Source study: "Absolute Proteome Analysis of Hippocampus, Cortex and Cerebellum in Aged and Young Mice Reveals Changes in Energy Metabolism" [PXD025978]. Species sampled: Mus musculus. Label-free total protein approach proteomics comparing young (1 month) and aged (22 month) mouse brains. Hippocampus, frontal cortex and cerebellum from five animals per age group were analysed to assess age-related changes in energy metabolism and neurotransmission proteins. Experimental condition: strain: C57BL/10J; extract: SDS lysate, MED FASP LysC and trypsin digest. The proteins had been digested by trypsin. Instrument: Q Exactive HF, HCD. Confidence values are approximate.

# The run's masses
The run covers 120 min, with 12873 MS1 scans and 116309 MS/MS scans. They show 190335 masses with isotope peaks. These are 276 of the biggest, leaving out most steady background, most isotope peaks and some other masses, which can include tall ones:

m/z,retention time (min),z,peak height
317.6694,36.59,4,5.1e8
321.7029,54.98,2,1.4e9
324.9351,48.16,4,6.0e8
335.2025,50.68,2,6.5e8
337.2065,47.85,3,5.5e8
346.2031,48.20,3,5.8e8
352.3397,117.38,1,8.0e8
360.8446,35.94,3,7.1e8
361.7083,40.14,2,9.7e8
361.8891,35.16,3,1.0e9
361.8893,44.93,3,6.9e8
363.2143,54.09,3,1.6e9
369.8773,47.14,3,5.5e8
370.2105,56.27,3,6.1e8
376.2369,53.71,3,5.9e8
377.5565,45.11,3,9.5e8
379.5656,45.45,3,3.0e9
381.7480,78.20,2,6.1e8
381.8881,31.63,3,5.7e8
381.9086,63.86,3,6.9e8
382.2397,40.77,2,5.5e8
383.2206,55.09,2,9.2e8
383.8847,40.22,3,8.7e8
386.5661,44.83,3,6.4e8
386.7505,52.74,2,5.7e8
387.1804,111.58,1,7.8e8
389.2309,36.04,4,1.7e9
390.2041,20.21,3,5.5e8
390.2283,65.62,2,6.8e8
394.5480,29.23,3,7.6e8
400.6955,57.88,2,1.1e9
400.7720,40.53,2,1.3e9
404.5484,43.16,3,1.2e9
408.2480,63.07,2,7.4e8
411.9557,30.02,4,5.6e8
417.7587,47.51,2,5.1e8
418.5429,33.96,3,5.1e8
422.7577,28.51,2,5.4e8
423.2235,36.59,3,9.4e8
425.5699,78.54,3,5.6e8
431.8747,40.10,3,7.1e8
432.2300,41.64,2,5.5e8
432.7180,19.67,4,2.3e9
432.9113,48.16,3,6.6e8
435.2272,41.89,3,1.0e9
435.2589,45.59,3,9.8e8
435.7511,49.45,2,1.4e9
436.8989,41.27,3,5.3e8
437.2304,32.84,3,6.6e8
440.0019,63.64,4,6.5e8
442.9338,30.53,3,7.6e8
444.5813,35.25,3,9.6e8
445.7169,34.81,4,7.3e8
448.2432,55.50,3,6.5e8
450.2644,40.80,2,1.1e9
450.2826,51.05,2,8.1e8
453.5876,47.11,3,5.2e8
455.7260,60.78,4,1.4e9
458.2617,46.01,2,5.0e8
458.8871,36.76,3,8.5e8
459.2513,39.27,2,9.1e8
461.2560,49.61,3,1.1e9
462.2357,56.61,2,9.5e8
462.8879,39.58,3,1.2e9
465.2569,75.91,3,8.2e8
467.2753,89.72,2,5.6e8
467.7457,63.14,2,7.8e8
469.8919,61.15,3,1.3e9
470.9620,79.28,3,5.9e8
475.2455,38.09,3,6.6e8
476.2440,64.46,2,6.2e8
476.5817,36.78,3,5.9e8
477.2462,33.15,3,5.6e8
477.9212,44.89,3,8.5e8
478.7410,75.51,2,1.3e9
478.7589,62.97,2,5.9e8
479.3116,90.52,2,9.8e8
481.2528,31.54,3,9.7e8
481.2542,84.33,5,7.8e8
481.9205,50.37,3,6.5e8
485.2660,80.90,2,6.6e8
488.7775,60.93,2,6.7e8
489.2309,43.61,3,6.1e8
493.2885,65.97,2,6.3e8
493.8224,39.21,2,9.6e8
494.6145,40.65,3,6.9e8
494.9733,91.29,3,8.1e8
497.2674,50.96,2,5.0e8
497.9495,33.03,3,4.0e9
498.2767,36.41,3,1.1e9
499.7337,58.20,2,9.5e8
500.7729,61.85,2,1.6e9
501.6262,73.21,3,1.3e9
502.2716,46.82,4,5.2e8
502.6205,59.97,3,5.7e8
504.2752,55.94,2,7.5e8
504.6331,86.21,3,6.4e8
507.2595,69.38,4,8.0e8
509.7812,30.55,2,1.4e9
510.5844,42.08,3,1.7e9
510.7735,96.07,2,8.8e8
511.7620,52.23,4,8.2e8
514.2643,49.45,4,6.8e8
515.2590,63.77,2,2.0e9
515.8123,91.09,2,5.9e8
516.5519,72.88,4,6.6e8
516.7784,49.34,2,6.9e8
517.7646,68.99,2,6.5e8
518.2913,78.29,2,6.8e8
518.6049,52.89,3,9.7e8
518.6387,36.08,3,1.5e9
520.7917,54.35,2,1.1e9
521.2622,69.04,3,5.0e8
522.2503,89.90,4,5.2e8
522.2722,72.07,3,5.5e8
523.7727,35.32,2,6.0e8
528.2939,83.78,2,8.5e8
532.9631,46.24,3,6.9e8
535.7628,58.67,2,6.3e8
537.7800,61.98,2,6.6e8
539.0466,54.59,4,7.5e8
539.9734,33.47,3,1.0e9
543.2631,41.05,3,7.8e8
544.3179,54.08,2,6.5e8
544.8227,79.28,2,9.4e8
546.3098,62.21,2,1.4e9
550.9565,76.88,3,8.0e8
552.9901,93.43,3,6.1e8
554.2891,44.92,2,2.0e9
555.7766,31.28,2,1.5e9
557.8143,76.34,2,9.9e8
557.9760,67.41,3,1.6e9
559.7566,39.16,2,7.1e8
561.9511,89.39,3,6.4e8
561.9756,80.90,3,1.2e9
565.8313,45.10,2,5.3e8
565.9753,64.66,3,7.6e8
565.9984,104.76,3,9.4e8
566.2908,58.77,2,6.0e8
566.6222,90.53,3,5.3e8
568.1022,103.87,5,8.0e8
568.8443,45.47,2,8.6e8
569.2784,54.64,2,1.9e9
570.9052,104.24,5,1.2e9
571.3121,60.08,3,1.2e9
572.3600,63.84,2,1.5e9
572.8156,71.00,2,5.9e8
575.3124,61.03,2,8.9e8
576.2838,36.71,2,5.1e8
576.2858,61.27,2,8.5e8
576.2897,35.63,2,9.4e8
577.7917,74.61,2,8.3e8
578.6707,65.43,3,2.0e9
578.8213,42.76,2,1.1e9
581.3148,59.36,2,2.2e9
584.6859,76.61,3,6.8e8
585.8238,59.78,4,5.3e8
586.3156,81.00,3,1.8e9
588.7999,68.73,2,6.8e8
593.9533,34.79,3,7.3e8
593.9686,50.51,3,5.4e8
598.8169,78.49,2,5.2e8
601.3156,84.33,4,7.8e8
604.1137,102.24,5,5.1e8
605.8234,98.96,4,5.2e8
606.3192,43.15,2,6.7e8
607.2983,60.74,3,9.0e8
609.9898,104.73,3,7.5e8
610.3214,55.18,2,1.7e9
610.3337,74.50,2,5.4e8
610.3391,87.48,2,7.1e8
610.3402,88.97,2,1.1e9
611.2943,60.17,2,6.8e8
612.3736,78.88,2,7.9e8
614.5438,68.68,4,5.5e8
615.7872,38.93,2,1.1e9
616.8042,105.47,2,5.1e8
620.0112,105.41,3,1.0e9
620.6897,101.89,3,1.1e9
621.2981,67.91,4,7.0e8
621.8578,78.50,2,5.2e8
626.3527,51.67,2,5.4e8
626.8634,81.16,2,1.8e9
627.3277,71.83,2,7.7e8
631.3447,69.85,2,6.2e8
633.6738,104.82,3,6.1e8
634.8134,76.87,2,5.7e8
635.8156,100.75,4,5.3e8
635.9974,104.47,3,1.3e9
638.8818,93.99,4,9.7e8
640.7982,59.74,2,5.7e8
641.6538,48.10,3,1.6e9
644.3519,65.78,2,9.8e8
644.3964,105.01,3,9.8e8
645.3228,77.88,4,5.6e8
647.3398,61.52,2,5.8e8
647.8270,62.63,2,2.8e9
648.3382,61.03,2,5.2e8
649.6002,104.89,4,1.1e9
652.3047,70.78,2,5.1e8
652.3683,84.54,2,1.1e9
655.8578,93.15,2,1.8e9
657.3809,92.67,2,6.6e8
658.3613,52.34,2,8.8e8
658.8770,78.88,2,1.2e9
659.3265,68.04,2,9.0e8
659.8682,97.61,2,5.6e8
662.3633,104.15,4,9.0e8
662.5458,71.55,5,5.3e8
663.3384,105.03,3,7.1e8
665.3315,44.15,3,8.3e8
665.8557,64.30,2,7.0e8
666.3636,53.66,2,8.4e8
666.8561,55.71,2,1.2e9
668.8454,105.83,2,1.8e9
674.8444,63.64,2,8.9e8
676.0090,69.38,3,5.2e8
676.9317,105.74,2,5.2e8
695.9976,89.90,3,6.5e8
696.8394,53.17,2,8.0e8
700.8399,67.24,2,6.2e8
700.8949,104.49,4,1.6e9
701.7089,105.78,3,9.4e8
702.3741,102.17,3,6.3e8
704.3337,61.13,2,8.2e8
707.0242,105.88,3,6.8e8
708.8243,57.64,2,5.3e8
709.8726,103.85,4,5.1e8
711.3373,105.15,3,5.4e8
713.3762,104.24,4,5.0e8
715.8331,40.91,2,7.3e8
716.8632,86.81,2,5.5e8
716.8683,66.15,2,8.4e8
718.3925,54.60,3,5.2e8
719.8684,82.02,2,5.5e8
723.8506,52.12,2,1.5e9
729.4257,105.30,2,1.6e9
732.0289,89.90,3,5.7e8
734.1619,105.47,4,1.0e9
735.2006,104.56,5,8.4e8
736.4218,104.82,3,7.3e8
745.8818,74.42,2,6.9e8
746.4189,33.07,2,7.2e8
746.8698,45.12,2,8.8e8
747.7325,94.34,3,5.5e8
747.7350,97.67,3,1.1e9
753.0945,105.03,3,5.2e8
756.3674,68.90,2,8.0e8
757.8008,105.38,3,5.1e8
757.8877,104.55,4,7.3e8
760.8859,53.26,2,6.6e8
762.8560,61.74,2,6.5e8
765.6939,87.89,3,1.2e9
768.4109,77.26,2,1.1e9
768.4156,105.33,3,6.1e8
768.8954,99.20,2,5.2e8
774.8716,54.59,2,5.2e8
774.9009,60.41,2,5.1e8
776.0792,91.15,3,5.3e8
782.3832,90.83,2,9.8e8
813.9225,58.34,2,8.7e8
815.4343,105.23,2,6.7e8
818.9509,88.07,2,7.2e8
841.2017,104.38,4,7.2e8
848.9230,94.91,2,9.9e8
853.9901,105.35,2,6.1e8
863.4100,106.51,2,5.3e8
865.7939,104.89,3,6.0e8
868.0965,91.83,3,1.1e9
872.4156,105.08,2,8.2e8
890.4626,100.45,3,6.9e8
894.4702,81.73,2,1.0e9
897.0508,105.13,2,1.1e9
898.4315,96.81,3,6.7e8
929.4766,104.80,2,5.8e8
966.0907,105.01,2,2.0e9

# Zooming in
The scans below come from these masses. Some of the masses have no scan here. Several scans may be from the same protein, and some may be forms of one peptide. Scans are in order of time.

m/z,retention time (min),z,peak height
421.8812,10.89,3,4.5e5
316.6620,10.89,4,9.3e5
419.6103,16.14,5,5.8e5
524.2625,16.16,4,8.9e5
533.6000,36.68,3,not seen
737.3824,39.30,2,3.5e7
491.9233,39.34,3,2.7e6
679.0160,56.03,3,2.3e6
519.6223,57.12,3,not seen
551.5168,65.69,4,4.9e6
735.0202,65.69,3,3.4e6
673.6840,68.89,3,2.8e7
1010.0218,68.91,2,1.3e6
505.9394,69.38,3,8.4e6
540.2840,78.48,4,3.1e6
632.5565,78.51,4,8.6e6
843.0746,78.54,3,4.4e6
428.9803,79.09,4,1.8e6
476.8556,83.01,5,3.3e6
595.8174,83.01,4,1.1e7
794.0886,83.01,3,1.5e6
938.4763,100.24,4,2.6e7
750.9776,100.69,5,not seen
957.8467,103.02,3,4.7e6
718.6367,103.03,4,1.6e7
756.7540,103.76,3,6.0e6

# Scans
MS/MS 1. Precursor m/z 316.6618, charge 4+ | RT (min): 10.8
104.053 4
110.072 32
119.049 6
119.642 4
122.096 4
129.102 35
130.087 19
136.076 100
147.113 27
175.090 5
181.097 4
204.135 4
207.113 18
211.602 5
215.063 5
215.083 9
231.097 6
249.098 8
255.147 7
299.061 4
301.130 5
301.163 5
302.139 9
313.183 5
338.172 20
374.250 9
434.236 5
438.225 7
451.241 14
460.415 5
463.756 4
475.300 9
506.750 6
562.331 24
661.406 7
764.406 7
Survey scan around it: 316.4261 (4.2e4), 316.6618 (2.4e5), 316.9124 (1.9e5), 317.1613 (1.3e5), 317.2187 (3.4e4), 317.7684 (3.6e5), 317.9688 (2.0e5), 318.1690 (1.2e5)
Fragment annotation:
- 110.072: immonium H
- 129.102: y1-H2O
- 130.087: y1-NH3
- 136.076: immonium Y
- 147.113: y1
- 207.113: a2
- 301.163: y8+++
- 374.250: y3
- 451.241: y8++
- 475.300: y4
- 506.750: y9-NH3++
- 562.331: y5
- 661.406: y6
- 764.406: y7
Peptide candidates:
1) AYQHCVSTARK - 99%
From: MICOS complex subunit Mic25 (Chchd6, Q91VN4)

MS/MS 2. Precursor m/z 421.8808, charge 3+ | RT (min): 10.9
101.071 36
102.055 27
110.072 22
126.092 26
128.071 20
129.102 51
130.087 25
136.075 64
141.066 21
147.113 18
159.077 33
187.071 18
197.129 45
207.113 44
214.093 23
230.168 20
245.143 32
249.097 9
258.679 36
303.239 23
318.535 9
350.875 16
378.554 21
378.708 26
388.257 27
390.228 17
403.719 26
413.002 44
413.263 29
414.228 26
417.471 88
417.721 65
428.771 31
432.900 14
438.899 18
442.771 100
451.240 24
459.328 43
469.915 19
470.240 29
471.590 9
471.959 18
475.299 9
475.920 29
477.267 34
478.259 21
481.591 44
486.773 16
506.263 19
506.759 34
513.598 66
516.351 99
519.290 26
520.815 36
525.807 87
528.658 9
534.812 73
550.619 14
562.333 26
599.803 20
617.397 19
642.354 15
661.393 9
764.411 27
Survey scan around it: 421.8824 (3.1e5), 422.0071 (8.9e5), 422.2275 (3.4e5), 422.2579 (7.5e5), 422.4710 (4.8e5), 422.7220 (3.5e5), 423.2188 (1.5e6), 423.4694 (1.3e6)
The same neutral mass as scan 1, in a different charge state and at about the same time. Recurring here: that scan's y1, y4, y5, y6, y7 and y8++.
Fragment annotation:
- 101.071: immonium Q
- 110.072: immonium H
- 129.102: y1-H2O
- 130.087: y1-NH3
- 136.075: immonium Y
- 147.113: y1
- 207.113: a2
- 451.240: y8++
- 475.299: y4
- 506.263: y9-H2O++
- 506.759: y9-NH3++
- 562.333: y5
- 661.393: y6
- 764.411: y7
Peptide candidates:
1) AYQHCVSTARK - 99%
From: MICOS complex subunit Mic25 (Chchd6, Q91VN4)

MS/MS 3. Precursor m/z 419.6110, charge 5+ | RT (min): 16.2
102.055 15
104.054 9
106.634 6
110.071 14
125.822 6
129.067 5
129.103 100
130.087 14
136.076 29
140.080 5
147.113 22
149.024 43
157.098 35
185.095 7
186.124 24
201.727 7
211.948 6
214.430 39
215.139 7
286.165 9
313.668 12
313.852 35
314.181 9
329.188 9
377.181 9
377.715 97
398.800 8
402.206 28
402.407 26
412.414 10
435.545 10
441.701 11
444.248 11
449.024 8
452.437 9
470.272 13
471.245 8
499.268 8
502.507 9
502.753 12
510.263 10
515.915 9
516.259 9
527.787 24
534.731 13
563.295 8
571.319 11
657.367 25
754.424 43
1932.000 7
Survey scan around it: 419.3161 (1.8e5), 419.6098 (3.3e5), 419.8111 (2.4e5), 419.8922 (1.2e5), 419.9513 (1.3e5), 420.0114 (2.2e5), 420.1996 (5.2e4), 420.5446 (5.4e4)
Fragment annotation:
- 102.055: immonium E
- 129.103: y1-H2O
- 130.087: y1-NH3
- 147.113: y1
- 157.098: a2
- 185.095: b2
- 313.852: y8+++
- 329.188: y5++
- 377.715: y6++
- 402.206: y18^5
- 402.407: y18^5 13C
- 470.272: y8++
- 499.268: b5
- 527.787: y9++
- 657.367: y5
- 754.424: y6
Peptide candidates:
1) SPGTRPEDEADGKPPQREK - 90%
From: Sodium- and chloride-dependent taurine transporter (Slc6a6, O35316)

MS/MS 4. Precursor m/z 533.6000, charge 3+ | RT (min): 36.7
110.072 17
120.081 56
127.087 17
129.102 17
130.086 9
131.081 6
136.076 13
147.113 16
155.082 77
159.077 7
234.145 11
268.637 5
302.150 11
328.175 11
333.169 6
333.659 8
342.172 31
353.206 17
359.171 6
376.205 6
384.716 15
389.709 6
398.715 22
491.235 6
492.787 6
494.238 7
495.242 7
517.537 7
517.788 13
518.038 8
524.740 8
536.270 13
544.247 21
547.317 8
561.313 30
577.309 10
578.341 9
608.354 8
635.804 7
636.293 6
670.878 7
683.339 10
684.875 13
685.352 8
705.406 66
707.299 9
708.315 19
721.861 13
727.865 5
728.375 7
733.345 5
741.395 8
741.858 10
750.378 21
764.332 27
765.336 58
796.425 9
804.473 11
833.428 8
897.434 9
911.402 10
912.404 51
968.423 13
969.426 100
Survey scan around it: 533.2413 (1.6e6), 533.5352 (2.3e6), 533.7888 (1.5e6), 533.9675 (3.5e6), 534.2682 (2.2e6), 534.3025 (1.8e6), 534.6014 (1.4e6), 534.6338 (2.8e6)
Fragment annotation:
- 110.072: immonium H
- 129.102: y1-H2O
- 130.086: y1-NH3
- 136.076: immonium Y
- 147.113: y1
- 333.169: y6-H2O++
- 333.659: y6-NH3++
- 342.172: y6++
- 389.709: y7-H2O++
- 398.715: y7++
- 683.339: y6
- 685.352: y12++
- 796.425: y7
Peptide candidates:
1) NDAPLYEINGDHLK - 40%
From: Glypican-4 (Gpc4, P51655), if the peptide is right

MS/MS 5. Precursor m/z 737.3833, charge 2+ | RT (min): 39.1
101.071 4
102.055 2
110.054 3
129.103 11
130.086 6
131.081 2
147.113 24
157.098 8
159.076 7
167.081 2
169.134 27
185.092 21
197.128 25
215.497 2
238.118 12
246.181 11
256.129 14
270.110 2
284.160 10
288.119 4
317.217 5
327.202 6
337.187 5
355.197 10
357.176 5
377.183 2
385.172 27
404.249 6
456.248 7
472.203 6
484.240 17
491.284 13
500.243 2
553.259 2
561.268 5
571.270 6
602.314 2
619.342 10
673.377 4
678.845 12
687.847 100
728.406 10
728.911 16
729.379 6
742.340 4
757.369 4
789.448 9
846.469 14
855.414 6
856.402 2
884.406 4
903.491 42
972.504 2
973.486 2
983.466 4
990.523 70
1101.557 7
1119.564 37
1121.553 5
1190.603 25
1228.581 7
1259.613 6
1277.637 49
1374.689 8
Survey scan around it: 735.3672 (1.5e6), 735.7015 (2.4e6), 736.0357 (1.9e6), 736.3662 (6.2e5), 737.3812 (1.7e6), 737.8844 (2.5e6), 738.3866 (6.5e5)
Fragment annotation:
- 101.071: immonium Q
- 102.055: immonium E
- 129.103: y1-H2O
- 130.086: y1-NH3
- 131.081: internal SA-CO
- 147.113: y1
- 157.098: internal PS-CO
- 159.076: internal SA
- 167.081: internal PS-H2O
- 169.134: a2
- 185.092: internal PS
- 197.128: b2
- 238.118: internal PSA-H2O
- 246.181: y2
- 256.129: internal PSA
- 270.110: internal SAE-H2O
- 284.160: b3
- 288.119: internal SAE
- 317.217: y3
- 327.202: a4
- 337.187: b4-H2O
- 355.197: b4
- 385.172: internal PSAE
- 404.249: y4
- 456.248: a5
- 472.203: internal PSAES
- 484.240: b5
- 491.284: y5
- 553.259: b6-H2O
- 571.270: b6
- 602.314: y6-NH3
- 619.342: y6
- 678.845: y15-H2O++
- 687.847: y15++
- 742.340: b9
- 789.448: y8
- 846.469: y9
- 855.414: b10
- 903.491: y10
- 972.504: y11-H2O
- 990.523: y11
- 1101.557: y12-H2O
- 1119.564: y12
- 1190.603: y13
- 1228.581: b14
- 1259.613: y14-H2O
- 1277.637: y14
- 1374.689: y15
Peptide candidates:
1) VPSAESGGGLQSSAVK - 99%
From: MICOS complex subunit Mic25 (Chchd6, Q91VN4)

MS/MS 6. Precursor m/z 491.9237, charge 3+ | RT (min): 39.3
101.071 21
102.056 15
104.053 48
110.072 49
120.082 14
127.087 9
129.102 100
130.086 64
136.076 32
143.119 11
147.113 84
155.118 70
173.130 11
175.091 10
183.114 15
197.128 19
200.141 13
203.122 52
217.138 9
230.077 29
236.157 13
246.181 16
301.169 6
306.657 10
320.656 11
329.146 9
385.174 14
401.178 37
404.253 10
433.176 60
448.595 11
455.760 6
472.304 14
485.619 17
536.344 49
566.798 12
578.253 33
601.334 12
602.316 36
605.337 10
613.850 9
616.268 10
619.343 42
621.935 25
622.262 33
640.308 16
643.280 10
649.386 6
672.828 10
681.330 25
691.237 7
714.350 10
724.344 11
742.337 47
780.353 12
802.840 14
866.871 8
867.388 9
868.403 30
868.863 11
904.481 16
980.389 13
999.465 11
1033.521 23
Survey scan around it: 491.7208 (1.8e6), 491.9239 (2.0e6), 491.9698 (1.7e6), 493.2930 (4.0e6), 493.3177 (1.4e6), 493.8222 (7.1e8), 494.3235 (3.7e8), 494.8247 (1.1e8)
The same neutral mass as scan 5, at another charge and at about the same time. Recurring here: scan 5's b2, b9, y1, y2, y4 and y6.
Fragment annotation:
- 101.071: immonium Q
- 102.056: immonium E
- 129.102: y1-H2O
- 130.086: y1-NH3
- 147.113: y1
- 197.128: b2
- 246.181: y2
- 301.169: y6-H2O++
- 385.174: internal PSAE
- 404.253: y4
- 601.334: y6-H2O
- 602.316: y6-NH3
- 619.343: y6
- 742.337: b9
Peptide candidates:
1) VPSAESGGGLQSSAVK - 90%
From: MICOS complex subunit Mic25 (Chchd6, Q91VN4)

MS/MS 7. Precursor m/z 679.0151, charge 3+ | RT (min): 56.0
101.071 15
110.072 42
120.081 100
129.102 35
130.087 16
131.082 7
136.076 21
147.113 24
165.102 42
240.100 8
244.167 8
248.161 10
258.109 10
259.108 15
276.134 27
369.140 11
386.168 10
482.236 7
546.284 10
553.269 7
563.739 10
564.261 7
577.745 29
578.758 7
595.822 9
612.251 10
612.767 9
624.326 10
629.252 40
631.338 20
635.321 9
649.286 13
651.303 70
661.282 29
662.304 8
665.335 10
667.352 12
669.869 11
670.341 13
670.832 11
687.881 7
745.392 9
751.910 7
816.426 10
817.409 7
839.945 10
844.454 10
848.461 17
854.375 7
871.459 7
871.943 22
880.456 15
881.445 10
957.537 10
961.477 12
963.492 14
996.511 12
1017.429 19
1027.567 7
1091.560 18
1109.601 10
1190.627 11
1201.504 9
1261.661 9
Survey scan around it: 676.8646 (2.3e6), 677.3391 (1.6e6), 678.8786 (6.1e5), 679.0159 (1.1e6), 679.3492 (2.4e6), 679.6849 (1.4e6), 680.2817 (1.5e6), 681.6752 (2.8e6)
Fragment annotation:
- 101.071: immonium Q
- 120.081: immonium F
- 129.102: y1-H2O
- 130.087: y1-NH3
- 147.113: y1
- 259.108: b2-NH3
- 276.134: b2
- 386.168: internal QQE
- 546.284: y9++
- 595.822: y10++
- 631.338: y11++
- 661.282: b5
- 687.881: y12++
- 751.910: y13++
- 816.426: y14++
- 848.461: y7
- 871.459: y15-H2O++
- 871.943: y15-NH3++
- 880.456: y15++
- 963.492: y8
- 1091.560: y9
- 1190.627: y10
- 1261.661: y11
Peptide candidates:
1) FQQEQLAVQDEM(ox)VRVAK - 99%
From: MICOS complex subunit Mic25 (Chchd6, Q91VN4)

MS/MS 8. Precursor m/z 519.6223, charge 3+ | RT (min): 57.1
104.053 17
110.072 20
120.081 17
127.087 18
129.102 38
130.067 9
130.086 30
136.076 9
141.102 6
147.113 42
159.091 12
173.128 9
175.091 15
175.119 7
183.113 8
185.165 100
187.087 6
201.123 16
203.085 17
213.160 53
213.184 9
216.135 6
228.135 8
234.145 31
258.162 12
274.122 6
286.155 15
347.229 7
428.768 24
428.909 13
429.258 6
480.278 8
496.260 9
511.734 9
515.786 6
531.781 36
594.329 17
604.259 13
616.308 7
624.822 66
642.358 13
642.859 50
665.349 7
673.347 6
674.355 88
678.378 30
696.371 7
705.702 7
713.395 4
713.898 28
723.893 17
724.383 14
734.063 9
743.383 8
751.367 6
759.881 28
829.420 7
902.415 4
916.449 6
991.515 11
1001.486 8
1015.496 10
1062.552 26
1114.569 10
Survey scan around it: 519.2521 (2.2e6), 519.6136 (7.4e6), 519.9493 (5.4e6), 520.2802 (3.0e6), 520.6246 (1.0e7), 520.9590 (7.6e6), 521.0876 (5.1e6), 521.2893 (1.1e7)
Fragment annotation: nothing assigned
Peptide candidates: unassigned

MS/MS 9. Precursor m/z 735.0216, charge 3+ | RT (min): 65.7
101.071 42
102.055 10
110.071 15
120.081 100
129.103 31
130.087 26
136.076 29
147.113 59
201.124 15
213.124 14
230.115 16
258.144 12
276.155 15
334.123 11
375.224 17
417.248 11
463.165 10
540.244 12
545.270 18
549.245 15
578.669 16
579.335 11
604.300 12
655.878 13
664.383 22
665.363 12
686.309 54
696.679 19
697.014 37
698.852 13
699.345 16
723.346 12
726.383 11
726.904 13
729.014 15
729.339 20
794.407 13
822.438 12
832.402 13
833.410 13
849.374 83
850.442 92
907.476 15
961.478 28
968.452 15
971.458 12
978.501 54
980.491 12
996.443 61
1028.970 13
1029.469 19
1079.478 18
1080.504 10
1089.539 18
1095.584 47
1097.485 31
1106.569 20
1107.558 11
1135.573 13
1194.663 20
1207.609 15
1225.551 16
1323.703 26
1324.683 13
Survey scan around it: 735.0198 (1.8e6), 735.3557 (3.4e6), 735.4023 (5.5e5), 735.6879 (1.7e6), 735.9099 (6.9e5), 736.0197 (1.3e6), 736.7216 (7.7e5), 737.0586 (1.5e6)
Fragment annotation:
- 101.071: immonium Q
- 102.055: immonium E
- 120.081: immonium F
- 129.103: y1-H2O
- 130.087: y1-NH3
- 136.076: immonium Y
- 147.113: y1
- 201.124: a2
- 230.115: internal TQ
- 540.244: b9-H2O++
- 545.270: y9-NH3++
- 549.245: b9++
- 604.300: y10++
- 664.383: y5
- 686.309: b6
- 696.679: y17+++
- 697.014: y17+++ 13C
- 729.014: parent-H2O+++
- 729.339: parent-NH3+++
- 833.410: y7-NH3
- 849.374: b7
- 850.442: y7
- 961.478: y8-NH3
- 968.452: a8
- 971.458: b16++
- 978.501: y8
- 996.443: b8
- 1028.970: b17++
- 1029.469: b17++ 13C
- 1079.478: b9-H2O
- 1089.539: y9-NH3
- 1097.485: b9
- 1106.569: y9
- 1207.609: y10
- 1225.551: b10
Peptide candidates:
1) DIREGDYFTQQGEFRVDK - 99%
From: Dolichyl-diphosphooligosaccharide--protein glycosyltransferase subunit STT3B (Stt3b, Q3TDQ1)

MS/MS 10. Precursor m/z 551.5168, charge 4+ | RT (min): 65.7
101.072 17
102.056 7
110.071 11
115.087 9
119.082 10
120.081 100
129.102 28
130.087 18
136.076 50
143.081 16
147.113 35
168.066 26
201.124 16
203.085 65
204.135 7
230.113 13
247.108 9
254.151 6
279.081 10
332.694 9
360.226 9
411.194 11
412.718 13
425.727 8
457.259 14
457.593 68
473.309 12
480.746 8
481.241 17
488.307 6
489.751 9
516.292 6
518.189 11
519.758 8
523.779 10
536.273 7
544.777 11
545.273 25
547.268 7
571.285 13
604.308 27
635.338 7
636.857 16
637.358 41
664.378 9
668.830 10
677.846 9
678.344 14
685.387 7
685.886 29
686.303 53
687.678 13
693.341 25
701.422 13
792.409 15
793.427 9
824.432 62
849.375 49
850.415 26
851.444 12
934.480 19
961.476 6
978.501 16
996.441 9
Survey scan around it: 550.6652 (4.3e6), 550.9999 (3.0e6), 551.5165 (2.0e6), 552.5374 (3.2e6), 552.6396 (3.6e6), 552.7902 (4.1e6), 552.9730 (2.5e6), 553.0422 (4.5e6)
The same neutral mass as scan 9, in a different charge state and at about the same time. Recurring here: that scan's b6, b7, b8, y1, y5, y8 and y10++.
Fragment annotation:
- 101.072: immonium Q
- 102.056: immonium E
- 120.081: immonium F
- 129.102: y1-H2O
- 130.087: y1-NH3
- 136.076: immonium Y
- 147.113: y1
- 201.124: a2
- 230.113: internal TQ
- 332.694: y5++
- 425.727: y7++
- 480.746: y8-H2O++
- 481.241: y8-NH3++
- 489.751: y8++
- 544.777: y9-H2O++
- 545.273: y9-NH3++
- 547.268: parent-NH3++++
- 571.285: b5
- 604.308: y10++
- 664.378: y5
- 668.830: y11-H2O++
- 677.846: y11++
- 678.344: y11++ 13C
- 686.303: b6
- 793.427: y6
- 849.375: b7
- 961.476: y8-NH3
- 978.501: y8
- 996.441: b8
Peptide candidates:
1) DIREGDYFTQQGEFRVDK - 99%
From: Dolichyl-diphosphooligosaccharide--protein glycosyltransferase subunit STT3B (Stt3b, Q3TDQ1)

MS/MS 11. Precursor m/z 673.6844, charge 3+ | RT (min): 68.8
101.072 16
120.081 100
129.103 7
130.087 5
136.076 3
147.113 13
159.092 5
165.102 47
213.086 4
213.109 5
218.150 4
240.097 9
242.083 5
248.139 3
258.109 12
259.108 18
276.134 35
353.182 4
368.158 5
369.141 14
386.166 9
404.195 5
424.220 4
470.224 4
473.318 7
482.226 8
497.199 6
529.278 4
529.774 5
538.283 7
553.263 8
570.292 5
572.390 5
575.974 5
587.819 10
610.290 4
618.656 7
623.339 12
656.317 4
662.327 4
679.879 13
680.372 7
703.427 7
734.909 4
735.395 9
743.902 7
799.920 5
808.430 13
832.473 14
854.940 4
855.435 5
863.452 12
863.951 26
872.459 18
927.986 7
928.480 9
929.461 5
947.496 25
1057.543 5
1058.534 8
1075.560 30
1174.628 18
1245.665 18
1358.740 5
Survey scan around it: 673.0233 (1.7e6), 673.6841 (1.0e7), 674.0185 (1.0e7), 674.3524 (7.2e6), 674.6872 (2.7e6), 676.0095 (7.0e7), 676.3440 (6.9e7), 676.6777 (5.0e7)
Against scan 7, the neutral mass is about 15.99 Da lighter. Shared peaks include scan 7's b2 and y1. Moved by the same mass, divided by the ion's charge: that scan's y7 to 832.473, y8 to 947.496, y9 to 1075.560, y9++ to 538.283, y10 to 1174.628.
Fragment annotation:
- 101.072: immonium Q
- 120.081: immonium F
- 129.103: y1-H2O
- 130.087: y1-NH3
- 147.113: y1
- 218.150: y2
- 240.097: internal QE-H2O
- 248.139: a2
- 258.109: internal QE
- 259.108: b2-NH3
- 276.134: b2
- 368.158: internal QQE-H2O
- 386.166: internal QQE
- 404.195: b3
- 473.318: y4
- 529.278: y9-H2O++
- 529.774: y9-NH3++
- 538.283: y9++
- 572.390: y5
- 587.819: y10++
- 623.339: y11++
- 679.879: y12++
- 703.427: y6
- 734.909: y13-H2O++
- 735.395: y13-NH3++
- 743.902: y13++
- 799.920: y14-NH3++
- 808.430: y14++
- 832.473: y7
- 863.452: y15-H2O++
- 863.951: y15-NH3++
- 872.459: y15++
- 947.496: y8
- 1057.543: y9-H2O
- 1058.534: y9-NH3
- 1075.560: y9
- 1174.628: y10
- 1245.665: y11
- 1358.740: y12
Peptide candidates:
1) FQQEQLAVQDEMVRVAK - 99%
From: MICOS complex subunit Mic25 (Chchd6, Q91VN4)

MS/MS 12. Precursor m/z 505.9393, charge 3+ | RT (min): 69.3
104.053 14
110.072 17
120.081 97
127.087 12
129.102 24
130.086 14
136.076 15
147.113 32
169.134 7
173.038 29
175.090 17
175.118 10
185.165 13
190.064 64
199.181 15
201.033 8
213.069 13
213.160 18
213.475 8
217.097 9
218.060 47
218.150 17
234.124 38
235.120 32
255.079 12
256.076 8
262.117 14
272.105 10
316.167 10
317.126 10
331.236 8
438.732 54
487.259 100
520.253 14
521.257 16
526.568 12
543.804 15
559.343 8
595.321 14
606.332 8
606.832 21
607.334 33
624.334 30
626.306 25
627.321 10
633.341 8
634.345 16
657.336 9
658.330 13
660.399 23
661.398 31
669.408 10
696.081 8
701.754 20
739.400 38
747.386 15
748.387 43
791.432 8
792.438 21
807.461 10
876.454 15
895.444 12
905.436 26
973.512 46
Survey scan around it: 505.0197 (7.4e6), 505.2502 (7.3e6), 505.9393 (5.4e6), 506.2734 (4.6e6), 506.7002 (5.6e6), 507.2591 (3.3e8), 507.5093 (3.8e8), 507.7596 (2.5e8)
Fragment annotation:
- 110.072: immonium H
- 129.102: y1-H2O
- 130.086: y1-NH3
- 136.076: immonium Y
- 147.113: y1
- 190.064: a2
- 201.033: b2-NH3
- 218.060: b2
- 316.167: internal CVI
- 317.126: b3
- 438.732: y8++
- 487.259: y9++
- 543.804: y10++
- 739.400: y7
- 876.454: y8
- 973.512: y9
Peptide candidates:
1) NCVILPHIGSATYK - 99%
From: Glyoxylate reductase/hydroxypyruvate reductase (Grhpr, Q91Z53)

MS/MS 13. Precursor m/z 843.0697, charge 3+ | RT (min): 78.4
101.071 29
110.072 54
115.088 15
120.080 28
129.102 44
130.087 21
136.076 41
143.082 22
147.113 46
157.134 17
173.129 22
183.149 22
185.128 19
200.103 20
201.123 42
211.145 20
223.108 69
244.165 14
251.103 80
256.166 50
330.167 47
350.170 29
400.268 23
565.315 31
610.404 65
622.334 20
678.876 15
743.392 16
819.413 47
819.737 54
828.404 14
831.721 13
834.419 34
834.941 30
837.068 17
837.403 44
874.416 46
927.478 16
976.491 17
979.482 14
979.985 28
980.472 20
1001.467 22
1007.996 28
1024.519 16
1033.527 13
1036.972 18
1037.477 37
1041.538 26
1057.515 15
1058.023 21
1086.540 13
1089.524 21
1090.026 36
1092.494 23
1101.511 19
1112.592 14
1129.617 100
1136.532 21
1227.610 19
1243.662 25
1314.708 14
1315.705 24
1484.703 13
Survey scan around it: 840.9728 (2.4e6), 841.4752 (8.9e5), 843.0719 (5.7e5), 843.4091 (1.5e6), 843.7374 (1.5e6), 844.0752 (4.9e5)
Fragment annotation:
- 101.071: immonium Q
- 115.088: a2
- 129.102: y1-H2O
- 130.087: y1-NH3
- 143.082: b2
- 147.113: y1
- 256.166: b3
- 400.268: y3
- 610.404: y5
- 837.068: parent-H2O+++
- 837.403: parent-NH3+++
- 927.478: y8
- 1001.467: y17++
- 1024.519: y9-NH3
- 1036.972: y18++
- 1037.477: y18++ 13C
- 1041.538: y9
- 1092.494: y19-NH3++
- 1136.532: y20++
- 1227.610: y10
- 1484.703: y12
Peptide candidates:
1) AALAQAADCEVEQWNSDDPIPRK - 99%
From: Glyoxylate reductase/hydroxypyruvate reductase (Grhpr, Q91Z53)

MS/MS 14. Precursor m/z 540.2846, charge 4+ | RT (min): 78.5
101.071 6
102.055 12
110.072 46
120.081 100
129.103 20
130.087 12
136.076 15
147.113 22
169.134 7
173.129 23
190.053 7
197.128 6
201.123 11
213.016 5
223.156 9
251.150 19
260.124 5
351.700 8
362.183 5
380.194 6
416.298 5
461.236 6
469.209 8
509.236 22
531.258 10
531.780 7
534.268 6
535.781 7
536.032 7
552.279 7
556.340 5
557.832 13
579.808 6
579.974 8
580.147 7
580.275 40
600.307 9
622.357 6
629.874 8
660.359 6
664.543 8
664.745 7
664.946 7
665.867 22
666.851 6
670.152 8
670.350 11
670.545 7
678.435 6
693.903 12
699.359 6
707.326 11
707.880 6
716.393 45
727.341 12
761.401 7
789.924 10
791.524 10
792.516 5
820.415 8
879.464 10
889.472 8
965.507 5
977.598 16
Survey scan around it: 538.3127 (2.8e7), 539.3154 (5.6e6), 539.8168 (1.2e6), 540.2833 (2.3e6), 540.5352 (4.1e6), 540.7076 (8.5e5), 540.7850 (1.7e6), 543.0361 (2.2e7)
Fragment annotation:
- 102.055: immonium E
- 110.072: immonium H
- 120.081: immonium F
- 129.103: y1-H2O
- 130.087: y1-NH3
- 136.076: immonium Y
- 147.113: y1
- 223.156: a2
- 251.150: b2
- 362.183: b3-H2O
- 380.194: b3
- 509.236: b4
- 535.781: parent-H2O++++
- 536.032: parent-NH3++++
- 552.279: a5
- 557.832: y8++
- 580.275: b5
- 622.357: y9++
- 665.867: y10++
- 678.435: y5
- 707.880: y11-NH3++
- 716.393: y11++
- 727.341: b6
- 789.924: y12++
- 791.524: y6
- 977.598: y7
Peptide candidates:
1) HLEEAFTSEHWLVRIYK - 99%
From: Dolichyl-diphosphooligosaccharide--protein glycosyltransferase subunit STT3B (Stt3b, Q3TDQ1)

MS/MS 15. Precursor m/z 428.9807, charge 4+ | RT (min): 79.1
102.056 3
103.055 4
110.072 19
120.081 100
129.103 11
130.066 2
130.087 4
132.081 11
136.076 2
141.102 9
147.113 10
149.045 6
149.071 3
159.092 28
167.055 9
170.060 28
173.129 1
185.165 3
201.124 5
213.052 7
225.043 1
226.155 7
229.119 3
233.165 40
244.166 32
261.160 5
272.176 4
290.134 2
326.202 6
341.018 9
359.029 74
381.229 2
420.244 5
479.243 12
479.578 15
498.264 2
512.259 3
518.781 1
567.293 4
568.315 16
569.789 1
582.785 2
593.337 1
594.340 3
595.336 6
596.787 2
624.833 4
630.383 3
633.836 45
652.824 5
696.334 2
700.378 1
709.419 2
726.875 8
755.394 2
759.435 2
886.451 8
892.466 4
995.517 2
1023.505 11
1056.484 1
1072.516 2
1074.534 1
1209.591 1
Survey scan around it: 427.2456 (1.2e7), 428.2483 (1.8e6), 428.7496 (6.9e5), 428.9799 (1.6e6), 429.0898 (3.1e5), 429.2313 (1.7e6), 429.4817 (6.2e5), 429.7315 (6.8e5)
Fragment annotation:
- 102.056: immonium E
- 110.072: immonium H
- 120.081: immonium F
- 129.103: y1-H2O
- 130.087: y1-NH3
- 147.113: y1
- 159.092: immonium W
- 226.155: y2-H2O
- 233.165: a2
- 244.166: y2
- 261.160: b2
- 381.229: y3
- 518.781: y9++
- 567.293: y5
- 568.315: y10++
- 624.833: y11-H2O++
- 633.836: y11++
- 696.334: y6
- 726.875: y12++
Peptide candidates:
1) FLWMVRIAEGEHPK - 99%
From: Dolichyl-diphosphooligosaccharide--protein glycosyltransferase subunit STT3B (Stt3b, Q3TDQ1)

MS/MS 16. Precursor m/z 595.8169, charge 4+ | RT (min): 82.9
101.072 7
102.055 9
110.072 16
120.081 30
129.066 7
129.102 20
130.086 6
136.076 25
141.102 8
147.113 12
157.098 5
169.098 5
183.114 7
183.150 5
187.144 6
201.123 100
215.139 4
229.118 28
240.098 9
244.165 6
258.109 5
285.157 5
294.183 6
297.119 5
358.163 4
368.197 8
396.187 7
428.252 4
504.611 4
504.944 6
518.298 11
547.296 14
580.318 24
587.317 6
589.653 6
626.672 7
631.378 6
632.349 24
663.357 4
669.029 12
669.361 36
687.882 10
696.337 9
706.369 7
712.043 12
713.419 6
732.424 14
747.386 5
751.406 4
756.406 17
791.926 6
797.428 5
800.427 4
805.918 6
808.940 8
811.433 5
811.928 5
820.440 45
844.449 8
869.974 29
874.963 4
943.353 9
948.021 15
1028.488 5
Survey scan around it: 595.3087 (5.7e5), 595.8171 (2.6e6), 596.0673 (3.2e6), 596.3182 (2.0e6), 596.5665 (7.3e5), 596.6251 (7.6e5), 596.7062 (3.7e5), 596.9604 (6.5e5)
Fragment annotation:
- 101.072: immonium Q
- 102.055: immonium E
- 110.072: immonium H
- 129.066: internal GA
- 129.102: y1-H2O
- 130.086: y1-NH3
- 147.113: y1
- 157.098: internal GV
- 201.123: a2
- 229.118: b2
- 240.098: internal EQ-H2O
- 258.109: internal EQ
- 285.157: internal QGV
- 358.163: b3
- 504.611: y13+++
- 504.944: y13+++ 13C
- 547.296: y15+++
- 580.318: y16+++
- 687.882: y12++
- 756.406: y13++
- 791.926: y14++
- 811.433: y15-H2O++
- 811.928: y15-NH3++
- 820.440: y15++
- 869.974: y16++
- 874.963: b17++
- 948.021: y18++
Peptide candidates:
1) DLEQGVVGAHGLLCRLSDRVDK - 90%
From: Glyoxylate reductase/hydroxypyruvate reductase (Grhpr, Q91Z53)

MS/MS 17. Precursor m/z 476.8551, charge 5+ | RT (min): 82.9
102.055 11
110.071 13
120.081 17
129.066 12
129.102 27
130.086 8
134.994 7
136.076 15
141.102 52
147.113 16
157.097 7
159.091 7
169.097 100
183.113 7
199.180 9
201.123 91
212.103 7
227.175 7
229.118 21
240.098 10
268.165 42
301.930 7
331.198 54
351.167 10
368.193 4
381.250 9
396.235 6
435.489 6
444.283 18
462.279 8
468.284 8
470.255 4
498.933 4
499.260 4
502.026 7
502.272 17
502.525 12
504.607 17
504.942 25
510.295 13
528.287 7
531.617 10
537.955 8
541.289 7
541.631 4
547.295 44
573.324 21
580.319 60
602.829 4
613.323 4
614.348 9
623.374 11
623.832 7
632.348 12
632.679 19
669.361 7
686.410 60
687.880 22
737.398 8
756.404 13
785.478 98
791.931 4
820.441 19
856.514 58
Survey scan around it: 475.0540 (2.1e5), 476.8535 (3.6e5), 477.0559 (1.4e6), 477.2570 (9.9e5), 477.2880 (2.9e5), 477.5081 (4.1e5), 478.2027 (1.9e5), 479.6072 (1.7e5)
The same neutral mass as scan 16, at another charge and at about the same time. Recurring here: that scan's y1, y12++, y13++, y13+++, y14++, y15++, y15+++ and y16+++.
Fragment annotation:
- 102.055: immonium E
- 110.071: immonium H
- 129.102: y1-H2O
- 130.086: y1-NH3
- 147.113: y1
- 201.123: a2
- 229.118: b2
- 504.607: y13+++
- 504.942: y13+++ 13C
- 528.287: y14+++
- 547.295: y15+++
- 580.319: y16+++
- 602.829: y10++
- 687.880: y12++
- 756.404: y13++
- 791.931: y14++
- 820.441: y15++
Peptide candidates:
1) DLEQGVVGAHGLLCRLSDRVDK - 90%
From: Glyoxylate reductase/hydroxypyruvate reductase (Grhpr, Q91Z53)

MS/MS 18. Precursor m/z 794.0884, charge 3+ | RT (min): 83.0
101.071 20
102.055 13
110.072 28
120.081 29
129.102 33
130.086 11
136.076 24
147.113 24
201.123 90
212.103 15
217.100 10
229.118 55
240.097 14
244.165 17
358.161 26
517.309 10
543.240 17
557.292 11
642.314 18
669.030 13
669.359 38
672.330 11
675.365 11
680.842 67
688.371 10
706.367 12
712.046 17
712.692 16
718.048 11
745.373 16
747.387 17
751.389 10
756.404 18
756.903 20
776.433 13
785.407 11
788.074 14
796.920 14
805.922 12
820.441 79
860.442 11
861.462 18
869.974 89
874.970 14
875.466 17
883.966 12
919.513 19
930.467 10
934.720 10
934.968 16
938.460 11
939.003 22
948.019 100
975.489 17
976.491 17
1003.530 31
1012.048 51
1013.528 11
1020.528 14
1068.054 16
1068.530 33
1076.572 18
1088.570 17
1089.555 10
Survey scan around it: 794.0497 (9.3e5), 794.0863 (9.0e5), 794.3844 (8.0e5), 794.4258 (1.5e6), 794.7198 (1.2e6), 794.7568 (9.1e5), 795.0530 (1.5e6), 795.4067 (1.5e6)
Same neutral mass as scan 17, in a different charge state and at about the same time. Recurring here: scan 17's b2, y1, y13++ and y15++.
Fragment annotation:
- 101.071: immonium Q
- 102.055: immonium E
- 110.072: immonium H
- 129.102: y1-H2O
- 130.086: y1-NH3
- 147.113: y1
- 201.123: a2
- 217.100: internal LC
- 229.118: b2
- 358.161: b3
- 517.309: y4
- 543.240: b5
- 642.314: b6
- 718.048: y20+++
- 756.404: y13++
- 756.903: y13++ 13C
- 788.074: parent-H2O+++
- 820.441: y15++
- 861.462: y16-NH3++
- 869.974: y16++
- 874.970: b17++
- 875.466: b17++ 13C
- 919.513: y17++
- 939.003: y18-H2O++
- 948.019: y18++
- 1003.530: y19-NH3++
- 1012.048: y19++
- 1068.054: y20-NH3++
- 1076.572: y20++
Peptide candidates:
1) DLEQGVVGAHGLLCRLSDRVDK - 90%
From: Glyoxylate reductase/hydroxypyruvate reductase (Grhpr, Q91Z53)

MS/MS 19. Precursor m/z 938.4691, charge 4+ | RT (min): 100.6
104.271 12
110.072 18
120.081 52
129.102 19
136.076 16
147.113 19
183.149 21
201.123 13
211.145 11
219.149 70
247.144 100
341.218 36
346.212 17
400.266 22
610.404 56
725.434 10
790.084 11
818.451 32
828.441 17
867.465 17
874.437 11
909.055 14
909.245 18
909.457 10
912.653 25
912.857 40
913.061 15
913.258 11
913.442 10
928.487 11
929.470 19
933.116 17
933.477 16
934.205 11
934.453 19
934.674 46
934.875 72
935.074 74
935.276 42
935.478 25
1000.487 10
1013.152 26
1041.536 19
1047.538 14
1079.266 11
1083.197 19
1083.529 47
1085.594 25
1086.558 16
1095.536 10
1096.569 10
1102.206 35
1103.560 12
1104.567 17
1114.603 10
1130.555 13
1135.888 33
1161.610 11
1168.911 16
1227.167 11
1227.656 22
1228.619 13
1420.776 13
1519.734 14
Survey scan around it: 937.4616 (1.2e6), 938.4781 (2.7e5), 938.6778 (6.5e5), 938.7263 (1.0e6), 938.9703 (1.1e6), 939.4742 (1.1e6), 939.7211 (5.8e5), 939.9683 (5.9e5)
Against scan 13, the neutral mass is about 1223.66 Da heavier. The peaks in common include scan 13's y1, y3, y5 and y9.
Fragment annotation:
- 120.081: immonium F
- 129.102: y1-H2O
- 147.113: y1
- 219.149: a2
- 247.144: b2
- 346.212: b3
- 400.266: y3
- 610.404: y5
- 725.434: y6
- 934.205: parent-NH3++++
- 934.453: parent-NH3++++ 13C
- 1013.152: y28+++
- 1041.536: y9
- 1083.197: y30+++
- 1083.529: y30+++ 13C
- 1102.206: y31+++
- 1135.888: y32+++
- 1168.911: y33+++
Peptide candidates:
1) VFVTGPLPAEGRAALAQAADCEVEQWNSDDPIPRK - 90%
From: Glyoxylate reductase/hydroxypyruvate reductase (Grhpr, Q91Z53)

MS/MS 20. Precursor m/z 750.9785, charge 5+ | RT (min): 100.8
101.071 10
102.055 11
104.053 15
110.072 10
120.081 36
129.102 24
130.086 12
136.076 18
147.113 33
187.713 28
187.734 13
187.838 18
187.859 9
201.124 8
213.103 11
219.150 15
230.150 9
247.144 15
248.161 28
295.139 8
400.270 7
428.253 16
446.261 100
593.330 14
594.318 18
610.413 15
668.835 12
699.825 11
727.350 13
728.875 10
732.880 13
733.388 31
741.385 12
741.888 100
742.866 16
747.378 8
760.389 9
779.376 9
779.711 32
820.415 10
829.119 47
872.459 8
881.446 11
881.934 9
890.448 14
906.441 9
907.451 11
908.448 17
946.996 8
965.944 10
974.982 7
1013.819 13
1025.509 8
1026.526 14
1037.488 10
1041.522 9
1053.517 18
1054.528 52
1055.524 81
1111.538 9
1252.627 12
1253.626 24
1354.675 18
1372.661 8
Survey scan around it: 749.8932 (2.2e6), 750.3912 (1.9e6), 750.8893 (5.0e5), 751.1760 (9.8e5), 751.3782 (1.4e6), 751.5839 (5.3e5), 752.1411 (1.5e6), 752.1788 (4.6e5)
The same neutral mass as scan 19, at another charge and at about the same time. The peaks in common include that scan's b2, y1, y3, y5 and y9.
Fragment annotation:
- 101.071: immonium Q
- 102.055: immonium E
- 120.081: immonium F
- 129.102: y1-H2O
- 130.086: y1-NH3
- 147.113: y1
- 219.150: a2
- 247.144: b2
- 400.270: y3
- 610.413: y5
- 742.866: y12++
- 747.378: parent-H2O^5
- 965.944: y16++
- 1041.522: y9
- 1253.626: b25-H2O++
Peptide candidates:
1) VFVTGPLPAEGRAALAQAADCEVEQWNSDDPIPRK - 60%
From: Glyoxylate reductase/hydroxypyruvate reductase (Grhpr, Q91Z53), if the peptide is right

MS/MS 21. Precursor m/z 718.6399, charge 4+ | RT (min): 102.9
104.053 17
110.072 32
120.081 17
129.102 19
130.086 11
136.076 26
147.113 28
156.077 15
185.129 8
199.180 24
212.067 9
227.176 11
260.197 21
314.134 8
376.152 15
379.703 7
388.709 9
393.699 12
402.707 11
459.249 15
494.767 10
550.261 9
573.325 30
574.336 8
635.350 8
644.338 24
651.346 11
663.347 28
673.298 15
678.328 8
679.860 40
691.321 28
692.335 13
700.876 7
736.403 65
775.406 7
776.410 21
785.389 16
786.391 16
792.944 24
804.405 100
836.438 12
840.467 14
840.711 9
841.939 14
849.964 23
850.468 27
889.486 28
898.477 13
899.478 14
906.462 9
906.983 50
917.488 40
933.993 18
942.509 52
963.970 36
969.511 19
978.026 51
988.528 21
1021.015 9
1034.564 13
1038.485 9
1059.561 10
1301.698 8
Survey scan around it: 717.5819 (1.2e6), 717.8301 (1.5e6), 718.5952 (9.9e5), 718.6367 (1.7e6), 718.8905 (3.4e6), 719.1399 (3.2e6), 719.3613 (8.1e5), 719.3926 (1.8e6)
Fragment annotation:
- 104.053: immonium M
- 129.102: y1-H2O
- 130.086: y1-NH3
- 147.113: y1
- 185.129: internal LA
- 199.180: internal LL-CO
- 227.176: internal LL
- 260.197: y2
- 314.134: internal PSE
- 393.699: b7-H2O++
- 402.707: b7++
- 459.249: b8++
- 494.767: b9++
- 573.325: y5
- 644.338: b12++
- 679.860: y13++
- 691.321: b6
- 700.876: b13++
- 736.403: y14++
- 775.406: y7
- 776.410: a7
- 786.391: b7-H2O
- 804.405: b7
- 849.964: y16++
- 850.468: y16++ 13C
- 898.477: y17-NH3++
- 899.478: b8-H2O
- 906.983: y17++
- 917.488: b8
- 933.993: y18-NH3++
- 942.509: y18++
- 969.511: y19-NH3++
- 978.026: y19++
- 988.528: b9
- 1034.564: y20++
- 1059.561: b10
Peptide candidates:
1) TRNTMSLLAANNLLAGLRGEAMPSELK - 99%
From: Glyoxylate reductase/hydroxypyruvate reductase (Grhpr, Q91Z53)

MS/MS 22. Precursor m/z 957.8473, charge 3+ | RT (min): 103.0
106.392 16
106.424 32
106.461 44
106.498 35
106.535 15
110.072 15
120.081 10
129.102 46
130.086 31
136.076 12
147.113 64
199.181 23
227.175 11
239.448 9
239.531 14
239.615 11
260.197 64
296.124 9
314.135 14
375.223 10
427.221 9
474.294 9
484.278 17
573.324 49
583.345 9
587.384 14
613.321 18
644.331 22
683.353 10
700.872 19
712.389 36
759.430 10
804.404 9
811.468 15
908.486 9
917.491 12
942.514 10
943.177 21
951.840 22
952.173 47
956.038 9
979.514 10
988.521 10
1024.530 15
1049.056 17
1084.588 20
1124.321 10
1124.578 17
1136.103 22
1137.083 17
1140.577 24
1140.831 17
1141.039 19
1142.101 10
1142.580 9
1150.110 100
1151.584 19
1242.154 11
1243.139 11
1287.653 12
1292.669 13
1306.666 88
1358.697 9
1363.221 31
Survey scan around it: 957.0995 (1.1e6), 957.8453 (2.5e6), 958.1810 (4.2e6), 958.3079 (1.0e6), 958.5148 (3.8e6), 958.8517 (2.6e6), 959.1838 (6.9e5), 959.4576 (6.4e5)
Same neutral mass as scan 21, at another charge and at about the same time. Recurring here: that scan's b8, b9, b12++, b13++, y1, y2, y5 and y18++.
Fragment annotation:
- 129.102: y1-H2O
- 130.086: y1-NH3
- 147.113: y1
- 199.181: internal LL-CO
- 227.175: internal LL
- 260.197: y2
- 296.124: internal PSE-H2O
- 314.135: internal PSE
- 427.221: internal PSEL
- 573.324: y5
- 644.331: b12++
- 700.872: b13++
- 804.404: b7
- 917.491: b8
- 942.514: y18++
- 951.840: parent-H2O+++
- 952.173: parent-NH3+++
- 956.038: b18++
- 988.521: b9
- 1049.056: b20++
- 1084.588: b21++
- 1150.110: b22++
- 1242.154: b24++
- 1287.653: b12
- 1306.666: b25++
- 1358.697: y13
- 1363.221: b26++
Peptide candidates:
1) TRNTMSLLAANNLLAGLRGEAMPSELK - 99%
From: Glyoxylate reductase/hydroxypyruvate reductase (Grhpr, Q91Z53)

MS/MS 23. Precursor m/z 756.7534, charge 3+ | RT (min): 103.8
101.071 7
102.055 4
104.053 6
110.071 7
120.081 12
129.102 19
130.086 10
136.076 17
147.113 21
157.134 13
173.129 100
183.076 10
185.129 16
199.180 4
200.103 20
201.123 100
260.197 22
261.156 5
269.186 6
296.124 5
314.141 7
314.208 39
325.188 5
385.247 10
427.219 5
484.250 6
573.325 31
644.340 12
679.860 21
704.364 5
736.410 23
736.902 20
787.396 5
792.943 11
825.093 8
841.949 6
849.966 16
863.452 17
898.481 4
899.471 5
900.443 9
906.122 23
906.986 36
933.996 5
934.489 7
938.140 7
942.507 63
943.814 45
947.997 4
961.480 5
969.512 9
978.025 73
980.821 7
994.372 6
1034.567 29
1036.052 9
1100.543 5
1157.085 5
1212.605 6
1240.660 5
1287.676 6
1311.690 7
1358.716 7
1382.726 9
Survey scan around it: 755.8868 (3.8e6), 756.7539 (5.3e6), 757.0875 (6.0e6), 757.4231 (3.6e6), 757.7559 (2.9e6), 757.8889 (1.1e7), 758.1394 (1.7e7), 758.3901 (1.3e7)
Against scan 22, this peptide measures about 603.28 Da lighter. Recurring here: that scan's y1, y2, y5, y13 and y18++. Moved by the same mass: scan 22's b7 to 201.123 (b2 here), b8 to 314.208 (b3 here), b9 to 385.247 (b4 here).
Fragment annotation:
- 102.055: immonium E
- 104.053: immonium M
- 129.102: y1-H2O
- 130.086: y1-NH3
- 147.113: y1
- 157.134: internal LA-CO
- 173.129: a2
- 185.129: internal LA
- 201.123: b2
- 260.197: y2
- 314.208: b3
- 385.247: b4
- 427.219: internal PSEL
- 573.325: y5
- 644.340: y12++
- 679.860: y13++
- 704.364: y6
- 792.943: y15++
- 849.966: y16++
- 898.481: y17-NH3++
- 906.986: y17++
- 933.996: y18-NH3++
- 934.489: y18-NH3++ 13C
- 942.507: y18++
- 969.512: y19-NH3++
- 978.025: y19++
- 1034.567: y20++
- 1100.543: y10-NH3
- 1287.676: y12
- 1358.716: y13
Peptide candidates:
1) SLLAANNLLAGLRGEAMPSELK - 99%
From: Glyoxylate reductase/hydroxypyruvate reductase (Grhpr, Q91Z53)

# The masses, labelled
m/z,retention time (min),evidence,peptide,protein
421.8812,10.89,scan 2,AYQHCVSTARK,Chchd6
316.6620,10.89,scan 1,AYQHCVSTARK,Chchd6
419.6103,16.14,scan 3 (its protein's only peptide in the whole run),SPGTRPEDEADGKPPQREK,Slc6a6 (rests on one peptide)
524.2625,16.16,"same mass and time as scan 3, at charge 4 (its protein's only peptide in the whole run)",SPGTRPEDEADGKPPQREK,Slc6a6 (rests on one peptide)
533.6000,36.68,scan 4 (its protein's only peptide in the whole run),NDAPLYEINGDHLK (only a guess),"Gpc4, if the peptide is right (rests on one peptide)"
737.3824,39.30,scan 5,VPSAESGGGLQSSAVK,Chchd6
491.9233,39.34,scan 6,VPSAESGGGLQSSAVK,Chchd6
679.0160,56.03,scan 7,FQQEQLAVQDEM(ox)VRVAK,Chchd6
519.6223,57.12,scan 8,unlabelled,-
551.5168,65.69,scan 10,DIREGDYFTQQGEFRVDK,Stt3b
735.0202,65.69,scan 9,DIREGDYFTQQGEFRVDK,Stt3b
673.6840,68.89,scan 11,FQQEQLAVQDEMVRVAK,Chchd6
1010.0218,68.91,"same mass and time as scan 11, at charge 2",FQQEQLAVQDEMVRVAK,Chchd6
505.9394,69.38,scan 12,NCVILPHIGSATYK,Grhpr
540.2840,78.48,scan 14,HLEEAFTSEHWLVRIYK,Stt3b
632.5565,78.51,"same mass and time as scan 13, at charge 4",AALAQAADCEVEQWNSDDPIPRK,Grhpr
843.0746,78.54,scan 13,AALAQAADCEVEQWNSDDPIPRK,Grhpr
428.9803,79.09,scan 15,FLWMVRIAEGEHPK,Stt3b
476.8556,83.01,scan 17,DLEQGVVGAHGLLCRLSDRVDK,Grhpr
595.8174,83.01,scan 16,DLEQGVVGAHGLLCRLSDRVDK,Grhpr
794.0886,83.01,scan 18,DLEQGVVGAHGLLCRLSDRVDK,Grhpr
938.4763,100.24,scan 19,VFVTGPLPAEGRAALAQAADCEVEQWNSDDPIPRK,Grhpr
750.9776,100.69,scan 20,VFVTGPLPAEGRAALAQAADCEVEQWNSDDPIPRK (uncertain),"Grhpr, if the peptide is right"
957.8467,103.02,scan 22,TRNTMSLLAANNLLAGLRGEAMPSELK,Grhpr
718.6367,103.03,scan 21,TRNTMSLLAANNLLAGLRGEAMPSELK,Grhpr
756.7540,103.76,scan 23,SLLAANNLLAGLRGEAMPSELK,Grhpr

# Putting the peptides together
- Scans 1, 2, 5, 6, 7 and 11: 3 peptides of MICOS complex subunit Mic25 (Chchd6, Q91VN4). These scans cover residues 107-122, 128-144 and 262-272 of its 273 residues.
- Scans 9, 10, 14 and 15: 3 peptides of Dolichyl-diphosphooligosaccharide--protein glycosyltransferase subunit STT3B (Stt3b, Q3TDQ1). These scans cover residues 672-703 and 752-768 of its 823 residues.
- Scans 12, 13, 16, 17, 18, 19, 21, 22 and 23: 6 peptides of Glyoxylate reductase/hydroxypyruvate reductase (Grhpr, Q91Z53). These scans cover residues 9-65 and 287-327 of its 328 residues. Scan 20 may belong here too.